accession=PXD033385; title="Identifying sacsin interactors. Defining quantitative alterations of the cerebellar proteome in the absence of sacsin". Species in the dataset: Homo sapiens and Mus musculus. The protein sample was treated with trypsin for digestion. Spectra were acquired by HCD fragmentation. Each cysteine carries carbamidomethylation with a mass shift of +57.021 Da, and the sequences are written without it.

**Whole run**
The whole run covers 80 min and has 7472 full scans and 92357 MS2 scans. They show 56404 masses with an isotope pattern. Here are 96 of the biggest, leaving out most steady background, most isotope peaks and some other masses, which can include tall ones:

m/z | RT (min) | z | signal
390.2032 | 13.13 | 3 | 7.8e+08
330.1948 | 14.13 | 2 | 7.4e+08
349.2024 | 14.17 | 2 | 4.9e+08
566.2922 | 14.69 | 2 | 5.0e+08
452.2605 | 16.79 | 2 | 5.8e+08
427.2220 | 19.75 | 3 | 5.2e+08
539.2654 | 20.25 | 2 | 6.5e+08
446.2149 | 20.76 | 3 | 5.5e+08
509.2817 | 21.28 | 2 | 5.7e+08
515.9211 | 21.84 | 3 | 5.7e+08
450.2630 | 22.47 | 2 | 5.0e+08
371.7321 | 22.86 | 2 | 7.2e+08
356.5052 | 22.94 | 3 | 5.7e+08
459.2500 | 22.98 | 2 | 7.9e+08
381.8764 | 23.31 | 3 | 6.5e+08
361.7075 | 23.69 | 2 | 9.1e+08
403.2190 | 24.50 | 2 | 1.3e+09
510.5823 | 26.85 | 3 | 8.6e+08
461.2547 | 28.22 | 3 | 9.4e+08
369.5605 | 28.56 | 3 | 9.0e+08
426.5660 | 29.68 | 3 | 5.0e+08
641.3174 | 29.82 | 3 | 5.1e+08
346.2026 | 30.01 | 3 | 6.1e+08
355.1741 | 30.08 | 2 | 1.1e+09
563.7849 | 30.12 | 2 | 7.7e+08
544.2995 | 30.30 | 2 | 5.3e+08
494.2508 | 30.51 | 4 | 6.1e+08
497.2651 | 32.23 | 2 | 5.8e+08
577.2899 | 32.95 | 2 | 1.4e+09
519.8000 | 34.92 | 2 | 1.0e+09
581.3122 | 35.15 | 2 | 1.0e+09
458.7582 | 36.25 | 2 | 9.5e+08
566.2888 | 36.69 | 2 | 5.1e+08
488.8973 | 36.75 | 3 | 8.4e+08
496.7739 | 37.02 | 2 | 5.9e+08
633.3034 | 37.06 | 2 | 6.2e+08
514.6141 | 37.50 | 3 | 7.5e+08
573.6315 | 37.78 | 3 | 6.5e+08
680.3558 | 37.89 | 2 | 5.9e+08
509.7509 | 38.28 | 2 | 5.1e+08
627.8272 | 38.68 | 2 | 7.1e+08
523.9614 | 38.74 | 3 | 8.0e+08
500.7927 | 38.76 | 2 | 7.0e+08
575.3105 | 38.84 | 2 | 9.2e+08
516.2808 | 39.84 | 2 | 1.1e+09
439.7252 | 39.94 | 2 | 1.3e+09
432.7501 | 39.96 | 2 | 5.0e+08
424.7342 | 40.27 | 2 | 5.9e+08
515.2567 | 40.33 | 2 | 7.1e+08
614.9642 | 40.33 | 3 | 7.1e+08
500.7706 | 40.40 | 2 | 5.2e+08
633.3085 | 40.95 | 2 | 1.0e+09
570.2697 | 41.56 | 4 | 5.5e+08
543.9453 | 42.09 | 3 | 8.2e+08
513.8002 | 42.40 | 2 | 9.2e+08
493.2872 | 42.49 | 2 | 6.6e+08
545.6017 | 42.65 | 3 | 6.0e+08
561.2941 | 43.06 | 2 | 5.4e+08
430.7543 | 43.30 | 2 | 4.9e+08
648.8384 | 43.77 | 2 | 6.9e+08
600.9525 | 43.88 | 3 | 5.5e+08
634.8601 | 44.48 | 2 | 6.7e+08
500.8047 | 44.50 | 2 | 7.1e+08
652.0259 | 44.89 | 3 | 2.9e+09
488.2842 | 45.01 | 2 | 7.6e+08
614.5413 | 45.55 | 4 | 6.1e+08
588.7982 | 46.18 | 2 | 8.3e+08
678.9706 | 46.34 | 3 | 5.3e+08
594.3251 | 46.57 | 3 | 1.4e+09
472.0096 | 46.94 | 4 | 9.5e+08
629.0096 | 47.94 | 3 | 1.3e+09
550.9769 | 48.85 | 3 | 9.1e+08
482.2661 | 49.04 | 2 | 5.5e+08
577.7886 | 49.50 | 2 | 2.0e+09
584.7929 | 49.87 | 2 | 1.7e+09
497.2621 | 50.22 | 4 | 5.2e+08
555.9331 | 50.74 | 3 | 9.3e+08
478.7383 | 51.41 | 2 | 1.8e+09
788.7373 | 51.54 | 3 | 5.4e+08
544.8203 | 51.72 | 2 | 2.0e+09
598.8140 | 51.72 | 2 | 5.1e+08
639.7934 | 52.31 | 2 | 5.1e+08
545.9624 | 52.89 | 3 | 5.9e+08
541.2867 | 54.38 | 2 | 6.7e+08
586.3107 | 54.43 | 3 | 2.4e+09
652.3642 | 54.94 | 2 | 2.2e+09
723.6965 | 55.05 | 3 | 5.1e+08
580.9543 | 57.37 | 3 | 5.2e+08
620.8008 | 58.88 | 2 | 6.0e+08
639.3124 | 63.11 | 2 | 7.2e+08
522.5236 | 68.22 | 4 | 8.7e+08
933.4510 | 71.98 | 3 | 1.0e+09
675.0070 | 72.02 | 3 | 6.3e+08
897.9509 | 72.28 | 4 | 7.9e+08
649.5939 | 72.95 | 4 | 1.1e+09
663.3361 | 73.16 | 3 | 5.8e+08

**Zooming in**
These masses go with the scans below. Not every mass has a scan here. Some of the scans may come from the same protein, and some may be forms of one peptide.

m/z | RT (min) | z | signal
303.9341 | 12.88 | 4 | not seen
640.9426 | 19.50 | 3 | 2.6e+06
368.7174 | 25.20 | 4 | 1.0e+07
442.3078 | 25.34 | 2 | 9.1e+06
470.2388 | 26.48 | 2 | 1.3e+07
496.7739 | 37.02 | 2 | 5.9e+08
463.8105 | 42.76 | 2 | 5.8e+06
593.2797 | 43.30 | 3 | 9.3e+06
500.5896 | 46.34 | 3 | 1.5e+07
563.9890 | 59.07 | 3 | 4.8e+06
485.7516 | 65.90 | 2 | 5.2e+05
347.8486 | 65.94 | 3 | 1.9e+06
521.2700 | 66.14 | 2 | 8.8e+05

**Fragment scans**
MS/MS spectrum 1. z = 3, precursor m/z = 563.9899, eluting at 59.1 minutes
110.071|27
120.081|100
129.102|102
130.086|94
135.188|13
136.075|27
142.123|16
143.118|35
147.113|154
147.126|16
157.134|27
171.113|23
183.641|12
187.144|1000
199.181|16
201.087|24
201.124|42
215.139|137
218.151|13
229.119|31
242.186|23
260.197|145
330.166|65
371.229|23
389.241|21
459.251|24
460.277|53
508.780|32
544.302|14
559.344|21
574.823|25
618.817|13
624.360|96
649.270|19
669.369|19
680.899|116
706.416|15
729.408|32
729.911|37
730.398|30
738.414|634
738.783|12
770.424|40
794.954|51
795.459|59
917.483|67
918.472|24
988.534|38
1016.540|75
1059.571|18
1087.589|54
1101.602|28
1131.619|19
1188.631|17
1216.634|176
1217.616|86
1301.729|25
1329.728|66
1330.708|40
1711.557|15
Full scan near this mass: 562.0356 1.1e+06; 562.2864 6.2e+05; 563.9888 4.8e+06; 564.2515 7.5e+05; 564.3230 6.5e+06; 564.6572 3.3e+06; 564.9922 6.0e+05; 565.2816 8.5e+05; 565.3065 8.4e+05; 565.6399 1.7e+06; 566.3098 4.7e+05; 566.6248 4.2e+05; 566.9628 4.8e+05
Marked peaks: immonium F = 120.08; y1-H2O = 129.10; y1-NH3 = 130.09; int. VA-CO = 143.12; y1 = 147.11; int. VA = 171.11; a2 = 187.14; int. AE = 201.09; int. LD-CO = 201.12; b2 = 215.14; int. LD = 229.12; y2-H2O = 242.19; y2 = 260.20; b3 = 330.17; y3-H2O = 371.23; y3 = 389.24; y4 = 460.28; y5 = 559.34; y10++ = 574.82; y11++ = 624.36; y12++ = 680.90; y6 = 706.42; y13-H2O++ = 729.41; y13-H2O++ isotope = 729.91; y13++ = 738.41; y14++ = 794.95; y14++ isotope = 795.46; b10 = 1131.62; b12 = 1301.73
Best candidate: TLDIVRANTFVAELK
ID confidence: 0.99

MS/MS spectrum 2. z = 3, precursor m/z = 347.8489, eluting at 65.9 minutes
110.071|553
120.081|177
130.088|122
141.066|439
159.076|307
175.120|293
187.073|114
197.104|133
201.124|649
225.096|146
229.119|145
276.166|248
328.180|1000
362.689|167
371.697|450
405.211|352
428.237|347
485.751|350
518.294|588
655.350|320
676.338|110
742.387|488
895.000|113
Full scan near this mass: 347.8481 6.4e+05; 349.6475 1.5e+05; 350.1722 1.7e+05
Marked peaks: immonium H = 110.07; a2 = 159.08; y1 = 175.12; b2 = 187.07; int. LS = 201.12; int. DL = 229.12; y2 = 276.17; y5++ = 328.18; y6-H2O++ = 362.69; y6++ = 371.70; y3 = 405.21; y7++ = 428.24; y8++ = 485.75; y4 = 518.29; y5 = 655.35; y6 = 742.39
Best candidate: ADLSHIETR
ID confidence: 0.99

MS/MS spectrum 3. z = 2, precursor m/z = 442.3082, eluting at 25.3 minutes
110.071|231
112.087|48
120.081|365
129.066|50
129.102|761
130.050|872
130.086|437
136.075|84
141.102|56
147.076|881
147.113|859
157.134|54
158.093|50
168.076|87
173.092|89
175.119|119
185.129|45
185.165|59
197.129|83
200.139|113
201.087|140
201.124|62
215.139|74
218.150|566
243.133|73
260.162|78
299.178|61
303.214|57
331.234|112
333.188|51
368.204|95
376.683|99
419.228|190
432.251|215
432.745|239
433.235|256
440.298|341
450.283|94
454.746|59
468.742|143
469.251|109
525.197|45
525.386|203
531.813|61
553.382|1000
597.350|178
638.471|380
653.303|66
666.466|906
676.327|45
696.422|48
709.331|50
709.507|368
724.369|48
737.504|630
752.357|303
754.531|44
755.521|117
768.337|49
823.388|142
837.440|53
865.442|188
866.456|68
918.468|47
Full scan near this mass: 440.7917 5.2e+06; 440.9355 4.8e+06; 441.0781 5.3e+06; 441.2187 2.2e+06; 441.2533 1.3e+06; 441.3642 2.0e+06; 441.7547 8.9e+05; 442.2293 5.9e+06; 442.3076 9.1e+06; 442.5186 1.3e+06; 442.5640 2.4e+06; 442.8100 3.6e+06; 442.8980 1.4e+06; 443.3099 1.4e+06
Marked peaks: immonium R-NH3 = 112.09; y1-H2O = 129.10; y1-NH3 = 130.09; y1 = 147.11; y2-H2O = 200.14; y2-NH3 = 201.12; y2 = 218.15; y3 = 331.23; b4 = 440.30; a5 = 525.39; b5 = 553.38; a6 = 638.47; b6 = 666.47; a7 = 709.51; b7 = 737.50
Best candidate: RALVILAK
ID confidence: 0.95

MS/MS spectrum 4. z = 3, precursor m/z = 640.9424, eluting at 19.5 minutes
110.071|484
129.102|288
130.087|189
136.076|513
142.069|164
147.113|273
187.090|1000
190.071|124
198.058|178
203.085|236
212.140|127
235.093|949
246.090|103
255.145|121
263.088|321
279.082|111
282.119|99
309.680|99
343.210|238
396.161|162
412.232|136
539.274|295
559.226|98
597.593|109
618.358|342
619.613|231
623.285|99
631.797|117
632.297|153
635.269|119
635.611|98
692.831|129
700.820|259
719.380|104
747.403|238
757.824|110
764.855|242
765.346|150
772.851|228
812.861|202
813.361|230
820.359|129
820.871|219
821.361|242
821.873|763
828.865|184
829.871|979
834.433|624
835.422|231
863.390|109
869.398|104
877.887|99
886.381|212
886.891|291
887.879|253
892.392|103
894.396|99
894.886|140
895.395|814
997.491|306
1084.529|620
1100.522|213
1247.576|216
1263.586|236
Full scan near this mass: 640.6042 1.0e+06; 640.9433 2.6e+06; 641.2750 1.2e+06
Marked peaks: immonium H = 110.07; y1-H2O = 129.10; y1-NH3 = 130.09; immonium Y = 136.08; y1 = 147.11; b2 = 279.08; int. GSH = 282.12; y5++ = 309.68; int. SRV = 343.21; int. NGSH = 396.16; y5 = 618.36; p-CH4SO+++ = 619.61; p-NH3+++ = 635.27; y11++ = 692.83; y6 = 747.40; y13++ = 764.86; y14-H2O++ = 812.86; y14-NH3++ = 813.36; y14++ = 821.87; y7 = 834.43; y15-CH4SO++ = 863.39; y15-H2O++ = 886.38; y15-NH3++ = 886.89; b15++ = 887.88; y15++ = 895.40; y8 = 997.49; y9 = 1084.53; y10 = 1247.58
Best candidate: MM[Oxidation]NGSHYSYSESRVEK
ID confidence: 0.95
Other possibilities: M[Oxidation]MNGSHYSYSESRVEK (prob. 0.05)

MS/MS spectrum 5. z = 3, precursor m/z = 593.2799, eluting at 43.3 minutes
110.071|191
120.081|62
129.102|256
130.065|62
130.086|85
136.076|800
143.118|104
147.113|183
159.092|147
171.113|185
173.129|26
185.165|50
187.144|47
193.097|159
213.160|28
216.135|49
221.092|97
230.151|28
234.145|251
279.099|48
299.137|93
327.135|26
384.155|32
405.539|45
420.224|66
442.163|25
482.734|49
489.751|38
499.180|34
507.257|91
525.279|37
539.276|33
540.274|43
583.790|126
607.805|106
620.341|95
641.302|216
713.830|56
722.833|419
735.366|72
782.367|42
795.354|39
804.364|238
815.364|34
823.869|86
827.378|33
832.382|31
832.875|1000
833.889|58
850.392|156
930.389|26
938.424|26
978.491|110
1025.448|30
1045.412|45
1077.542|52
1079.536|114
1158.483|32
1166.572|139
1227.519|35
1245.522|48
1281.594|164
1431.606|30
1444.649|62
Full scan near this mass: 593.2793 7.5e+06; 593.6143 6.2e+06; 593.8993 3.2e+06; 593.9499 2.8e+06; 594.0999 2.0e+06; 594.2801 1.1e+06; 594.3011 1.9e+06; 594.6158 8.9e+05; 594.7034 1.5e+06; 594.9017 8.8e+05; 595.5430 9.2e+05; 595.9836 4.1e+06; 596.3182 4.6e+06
Marked peaks: y1-H2O = 129.10; y1-NH3 = 130.09; immonium Y = 136.08; a2 = 143.12; y1 = 147.11; immonium W = 159.09; b2 = 171.11; int. GY-CO = 193.10; y2-H2O = 216.14; int. GY = 221.09; int. TK = 230.15; y2 = 234.15; int. YD = 279.10; int. YY-CO = 299.14; int. YY = 327.14; int. GYY = 384.16; y3 = 420.22; int. YYD = 442.16; y8++ = 489.75; int. GYYD = 499.18; y4 = 507.26; y9++ = 540.27; y10++ = 583.79; y5 = 620.34; y11++ = 641.30; y12-H2O++ = 713.83; y12++ = 722.83; y6 = 735.37; y13-H2O++ = 795.35; y13++ = 804.36; y14-H2O++ = 823.87; y7-H2O = 832.38; y14++ = 832.88; y7 = 850.39; y8 = 978.49; b9-H2O = 1025.45; y9 = 1079.54; b10 = 1158.48; y10 = 1166.57; y11 = 1281.59; y12 = 1444.65
Best candidate: IGYYDSTKDDLSWSK
ID confidence: 0.99

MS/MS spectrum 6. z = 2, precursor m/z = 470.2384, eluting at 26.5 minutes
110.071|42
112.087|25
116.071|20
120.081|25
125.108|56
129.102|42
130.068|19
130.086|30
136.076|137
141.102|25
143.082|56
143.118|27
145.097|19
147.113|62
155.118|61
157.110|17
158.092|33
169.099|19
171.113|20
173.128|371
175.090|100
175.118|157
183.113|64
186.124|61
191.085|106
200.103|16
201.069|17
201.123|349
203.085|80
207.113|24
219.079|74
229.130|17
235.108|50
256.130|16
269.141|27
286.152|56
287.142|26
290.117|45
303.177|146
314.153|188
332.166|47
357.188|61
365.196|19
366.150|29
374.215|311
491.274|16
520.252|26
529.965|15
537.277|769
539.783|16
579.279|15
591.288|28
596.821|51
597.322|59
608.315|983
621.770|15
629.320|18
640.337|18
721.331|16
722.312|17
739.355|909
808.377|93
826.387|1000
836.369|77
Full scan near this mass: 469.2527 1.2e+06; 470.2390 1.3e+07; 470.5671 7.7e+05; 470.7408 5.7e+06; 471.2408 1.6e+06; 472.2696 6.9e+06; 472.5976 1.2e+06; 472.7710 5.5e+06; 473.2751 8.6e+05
Marked peaks: immonium R-NH3 = 112.09; immonium Y = 136.08; y1-H2O = 157.11; y1-NH3 = 158.09; a2 = 173.13; int. MA-CO = 175.09; y1 = 175.12; b2-H2O = 183.11; int. SM-CO = 191.09; int. AGA = 200.10; int. SM-H2O = 201.07; b2 = 201.12; int. MA = 203.09; int. AY-CO = 207.11; int. SM = 219.08; y2-NH3 = 229.13; int. AY = 235.11; y5++ = 269.14; y3-NH3 = 286.15; int. SMA = 290.12; y3 = 303.18; b3-H2O = 314.15; b3 = 332.17; y4-NH3 = 357.19; int. MAY = 366.15; y4 = 374.22; y5-NH3 = 520.25; y5 = 537.28; y6-NH3 = 591.29; y6 = 608.32; y7 = 739.36; y8-H2O = 808.38; y8 = 826.39
Best candidate: LSMAYAGAR
ID confidence: 0.99

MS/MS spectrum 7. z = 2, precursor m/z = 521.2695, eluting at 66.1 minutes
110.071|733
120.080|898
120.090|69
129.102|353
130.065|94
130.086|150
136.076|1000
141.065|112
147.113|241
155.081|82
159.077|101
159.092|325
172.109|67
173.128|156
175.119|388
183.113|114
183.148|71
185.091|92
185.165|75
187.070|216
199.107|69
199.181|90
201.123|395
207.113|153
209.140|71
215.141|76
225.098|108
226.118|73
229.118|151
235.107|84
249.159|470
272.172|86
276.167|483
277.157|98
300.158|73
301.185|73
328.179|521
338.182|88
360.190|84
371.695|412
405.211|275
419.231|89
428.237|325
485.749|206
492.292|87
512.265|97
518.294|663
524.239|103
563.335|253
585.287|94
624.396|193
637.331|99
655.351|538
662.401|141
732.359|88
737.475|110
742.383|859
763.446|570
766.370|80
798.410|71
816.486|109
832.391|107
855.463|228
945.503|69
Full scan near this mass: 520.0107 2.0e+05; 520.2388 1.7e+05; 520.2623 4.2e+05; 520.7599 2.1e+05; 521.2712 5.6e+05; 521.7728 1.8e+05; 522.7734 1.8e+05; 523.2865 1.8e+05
The same neutral mass as scan 2, at another charge and at about the same time. Shared peaks include that scan's y3, y4, y5, y5++, y6, y6++, y7++ and y8++.
Marked peaks: immonium H = 110.07; a2 = 159.08; int. LS-CO = 173.13; y1 = 175.12; int. LS-H2O = 183.11; b2 = 187.07; int. LS = 201.12; int. SH = 225.10; int. DL = 229.12; y2 = 276.17; b3 = 300.16; y5++ = 328.18; int. LSH = 338.18; y6++ = 371.70; y3 = 405.21; y7-H2O++ = 419.23; y7++ = 428.24; y8++ = 485.75; p-H2O++ = 512.27; y4 = 518.29; b5 = 524.24; b6 = 637.33; y5 = 655.35; y6 = 742.38; b7 = 766.37; y7 = 855.46
Best candidate: ADLSHIETR
ID confidence: 0.99

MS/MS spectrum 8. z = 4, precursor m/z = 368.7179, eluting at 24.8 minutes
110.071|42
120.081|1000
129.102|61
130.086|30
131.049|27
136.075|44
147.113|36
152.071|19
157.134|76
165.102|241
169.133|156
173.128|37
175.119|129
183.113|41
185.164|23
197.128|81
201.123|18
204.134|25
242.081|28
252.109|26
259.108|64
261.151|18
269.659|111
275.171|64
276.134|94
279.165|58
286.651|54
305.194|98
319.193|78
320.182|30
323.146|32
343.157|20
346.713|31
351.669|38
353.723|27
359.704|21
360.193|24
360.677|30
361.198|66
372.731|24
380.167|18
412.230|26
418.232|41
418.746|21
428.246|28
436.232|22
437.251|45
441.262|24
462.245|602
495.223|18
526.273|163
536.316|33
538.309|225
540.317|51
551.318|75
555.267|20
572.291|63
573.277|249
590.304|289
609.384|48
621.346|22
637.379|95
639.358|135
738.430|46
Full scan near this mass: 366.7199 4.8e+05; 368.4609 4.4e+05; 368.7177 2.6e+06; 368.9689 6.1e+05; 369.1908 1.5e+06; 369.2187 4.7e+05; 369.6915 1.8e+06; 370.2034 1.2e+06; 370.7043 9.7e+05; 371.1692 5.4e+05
Marked peaks: immonium H = 110.07; y1-H2O = 129.10; y1-NH3 = 130.09; y1 = 147.11; y2 = 204.13; int. GGH = 252.11; b5++ = 269.66; y3 = 275.17; y9+++ = 279.17; b6++ = 319.19; y7++ = 320.18; int. GGHA = 323.15; y4 = 412.23; y6 = 526.27; b5 = 538.31; a6 = 609.38; b6 = 637.38; y7 = 639.36; y8 = 738.43
Best candidate: PARVNVPVIGGHAGK
ID confidence: 0.99

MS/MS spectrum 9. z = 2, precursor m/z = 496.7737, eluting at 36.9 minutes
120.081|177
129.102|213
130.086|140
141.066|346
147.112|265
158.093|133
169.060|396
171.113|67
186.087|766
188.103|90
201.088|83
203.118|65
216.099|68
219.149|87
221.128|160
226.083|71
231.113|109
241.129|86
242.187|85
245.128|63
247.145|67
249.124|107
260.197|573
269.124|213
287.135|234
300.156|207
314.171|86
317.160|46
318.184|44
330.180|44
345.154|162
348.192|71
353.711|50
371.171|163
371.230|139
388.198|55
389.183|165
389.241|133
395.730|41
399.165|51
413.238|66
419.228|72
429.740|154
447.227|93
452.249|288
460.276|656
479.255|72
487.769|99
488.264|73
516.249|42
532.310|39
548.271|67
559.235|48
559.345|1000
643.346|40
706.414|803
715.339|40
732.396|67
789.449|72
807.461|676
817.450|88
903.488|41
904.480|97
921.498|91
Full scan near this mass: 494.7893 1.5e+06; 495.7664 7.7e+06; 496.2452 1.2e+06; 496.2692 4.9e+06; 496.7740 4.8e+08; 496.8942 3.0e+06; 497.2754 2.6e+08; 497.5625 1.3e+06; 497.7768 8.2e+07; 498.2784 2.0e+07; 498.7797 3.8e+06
Compared with scan 1, this peptide measures about 697.42 Da lighter. Shared peaks include that scan's y1, y2, y3, y4, y5 and y6.
Marked peaks: immonium F = 120.08; y1-H2O = 129.10; y1-NH3 = 130.09; y1 = 147.11; a2 = 158.09; b2-NH3 = 169.06; int. VA = 171.11; b2 = 186.09; int. NT-CO = 188.10; int. AE = 201.09; int. NT = 216.10; int. FV-CO = 219.15; int. TF-CO = 221.13; int. TF-H2O = 231.11; y2-H2O = 242.19; int. FV = 247.15; int. TF = 249.12; y2 = 260.20; b3-H2O = 269.12; b3 = 287.14; int. VAE = 300.16; int. AEL = 314.17; int. TFV-H2O = 330.18; int. TFV = 348.19; y6++ = 353.71; y3-H2O = 371.23; y3 = 389.24; int. VAEL = 413.24; int. TFVA = 419.23; int. FVAE = 447.23; y8-H2O++ = 452.25; y4 = 460.28; p-H2O++ = 487.77; p-NH3++ = 488.26; b5-NH3 = 516.25; y5 = 559.35; y6 = 706.41; b7-H2O = 715.34; y7-H2O = 789.45; y7 = 807.46; y8-H2O = 903.49; y8-NH3 = 904.48; y8 = 921.50
Best candidate: ANTFVAELK
ID confidence: 0.99

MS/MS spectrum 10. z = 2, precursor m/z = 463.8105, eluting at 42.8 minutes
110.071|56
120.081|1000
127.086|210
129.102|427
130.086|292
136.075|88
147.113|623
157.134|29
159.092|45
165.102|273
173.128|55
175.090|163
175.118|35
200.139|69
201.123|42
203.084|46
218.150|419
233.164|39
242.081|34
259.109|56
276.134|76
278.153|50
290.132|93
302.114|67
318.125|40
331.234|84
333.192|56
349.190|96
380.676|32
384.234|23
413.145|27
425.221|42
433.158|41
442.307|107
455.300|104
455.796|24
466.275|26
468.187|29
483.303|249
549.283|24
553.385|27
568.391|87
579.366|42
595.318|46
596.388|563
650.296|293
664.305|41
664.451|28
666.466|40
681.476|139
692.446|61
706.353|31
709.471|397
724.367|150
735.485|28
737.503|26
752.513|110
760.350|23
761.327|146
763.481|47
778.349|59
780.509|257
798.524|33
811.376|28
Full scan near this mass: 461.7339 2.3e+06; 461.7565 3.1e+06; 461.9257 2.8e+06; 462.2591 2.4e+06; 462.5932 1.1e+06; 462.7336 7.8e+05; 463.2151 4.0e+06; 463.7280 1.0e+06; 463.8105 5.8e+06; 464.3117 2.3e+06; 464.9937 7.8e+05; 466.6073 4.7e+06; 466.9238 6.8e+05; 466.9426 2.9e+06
Relative to scan 3, this peptide measures about 43.00 Da heavier. The peaks in common include that scan's y1, y2 and y3. Shifted by that mass: that scan's b4 to 483.30, b5 to 596.39, b6 to 709.47, b7 to 780.51.
Marked peaks: y1-H2O = 129.10; y1-NH3 = 130.09; y1 = 147.11; y2-H2O = 200.14; y2-NH3 = 201.12; y2 = 218.15; y3 = 331.23; b3 = 384.23; p-NH3++ = 455.30; b4-NH3 = 466.28; b4 = 483.30; a5 = 568.39; b5-NH3 = 579.37; b5 = 596.39; a6 = 681.48; b6-NH3 = 692.45; b6 = 709.47; a7 = 752.51; b7-NH3 = 763.48; b7 = 780.51
Best candidate: [Carbamyl]-RALVILAK
ID confidence: 0.80

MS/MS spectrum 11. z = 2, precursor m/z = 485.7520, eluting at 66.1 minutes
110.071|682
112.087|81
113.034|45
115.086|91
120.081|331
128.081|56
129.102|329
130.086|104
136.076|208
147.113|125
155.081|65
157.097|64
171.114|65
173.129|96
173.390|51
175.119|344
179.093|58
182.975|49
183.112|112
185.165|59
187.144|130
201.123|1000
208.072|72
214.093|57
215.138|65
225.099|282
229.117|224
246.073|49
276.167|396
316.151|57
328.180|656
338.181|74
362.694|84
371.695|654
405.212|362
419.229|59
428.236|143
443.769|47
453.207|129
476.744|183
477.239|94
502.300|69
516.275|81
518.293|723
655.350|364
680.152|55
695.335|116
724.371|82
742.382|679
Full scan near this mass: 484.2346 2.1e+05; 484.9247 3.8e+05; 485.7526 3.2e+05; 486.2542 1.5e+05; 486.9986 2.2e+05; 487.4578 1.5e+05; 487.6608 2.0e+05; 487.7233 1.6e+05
Relative to scan 7, the neutral mass is about 71.03 Da lighter. The peaks in common include that scan's y2, y3, y4, y5, y5++, y6, y6++ and y7++. Moved by the same mass: scan 7's b3 to 229.12 (b2 here), b5 to 453.21 (b4 here), b7 to 695.34 (b6 here).
Marked peaks: immonium H = 110.07; immonium R-NH3 = 112.09; y1 = 175.12; a2 = 201.12; int. SH = 225.10; b2 = 229.12; y2 = 276.17; b3 = 316.15; y5++ = 328.18; int. LSH = 338.18; y6-H2O++ = 362.69; y6++ = 371.70; y3 = 405.21; y7-H2O++ = 419.23; y7++ = 428.24; b4 = 453.21; p-H2O++ = 476.74; p-NH3++ = 477.24; y4 = 518.29; y5 = 655.35; b6 = 695.34; y6-H2O = 724.37; y6 = 742.38
Best candidate: DLSHIETR
ID confidence: 0.99

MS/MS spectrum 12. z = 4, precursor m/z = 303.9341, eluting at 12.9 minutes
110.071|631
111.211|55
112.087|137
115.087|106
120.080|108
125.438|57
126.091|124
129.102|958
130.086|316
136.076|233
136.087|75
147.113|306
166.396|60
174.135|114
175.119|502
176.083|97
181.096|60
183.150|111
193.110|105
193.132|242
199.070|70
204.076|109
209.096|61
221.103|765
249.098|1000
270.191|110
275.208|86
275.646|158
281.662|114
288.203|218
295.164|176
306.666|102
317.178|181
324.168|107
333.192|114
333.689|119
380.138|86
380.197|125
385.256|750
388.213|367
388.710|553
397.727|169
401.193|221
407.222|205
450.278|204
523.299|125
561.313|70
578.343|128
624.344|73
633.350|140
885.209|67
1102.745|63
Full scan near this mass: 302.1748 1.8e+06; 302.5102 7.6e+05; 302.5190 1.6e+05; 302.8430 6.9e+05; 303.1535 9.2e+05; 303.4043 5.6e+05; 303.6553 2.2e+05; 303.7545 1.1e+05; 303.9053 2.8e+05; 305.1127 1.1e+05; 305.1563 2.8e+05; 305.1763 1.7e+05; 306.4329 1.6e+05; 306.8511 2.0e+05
Marked peaks: immonium R-NH3 = 112.09; b2++ = 129.10; b3+++ = 130.09; y1 = 175.12; y3++ = 193.13; y2-H2O = 270.19; y2 = 288.20; y3 = 385.26
Best candidate: KKMPLTEPLR
ID confidence: 0.60

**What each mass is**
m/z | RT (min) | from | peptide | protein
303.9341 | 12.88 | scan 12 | KKMPLTEPLR (uncertain) | Mycbp2, if the peptide is right
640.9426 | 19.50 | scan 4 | MM[Oxidation]NGSHYSYSESRVEK (site uncertain) | Park7
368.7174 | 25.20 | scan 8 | PARVNVPVIGGHAGK | Mdh2
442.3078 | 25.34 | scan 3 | RALVILAK | Park7
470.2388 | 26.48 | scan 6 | LSMAYAGAR | Mdh2
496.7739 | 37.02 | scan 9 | ANTFVAELK | Mdh2
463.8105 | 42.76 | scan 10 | [Carbamyl]-RALVILAK (uncertain) | Park7, if the peptide is right
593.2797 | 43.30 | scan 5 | IGYYDSTKDDLSWSK | Gabbr1
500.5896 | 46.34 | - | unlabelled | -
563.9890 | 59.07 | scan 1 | TLDIVRANTFVAELK | Mdh2
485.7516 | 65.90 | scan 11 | DLSHIETR | Mdh2
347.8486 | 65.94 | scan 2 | ADLSHIETR | Mdh2
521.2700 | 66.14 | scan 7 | ADLSHIETR | Mdh2

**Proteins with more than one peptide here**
- Scans 1, 2, 6, 7, 8, 9 and 11: 6 peptides of Malate dehydrogenase, mitochondrial (Mdh2, P08249). These scans cover residues 66-74, 171-185, 189-203 and 249-257 of its 338 residues.
- Scans 3 and 4: 2 peptides of Parkinson disease protein 7 homolog (Park7, Q99LX0). These scans cover residues 5-12 and 133-148 of its 189 residues. Scan 10 may belong here too.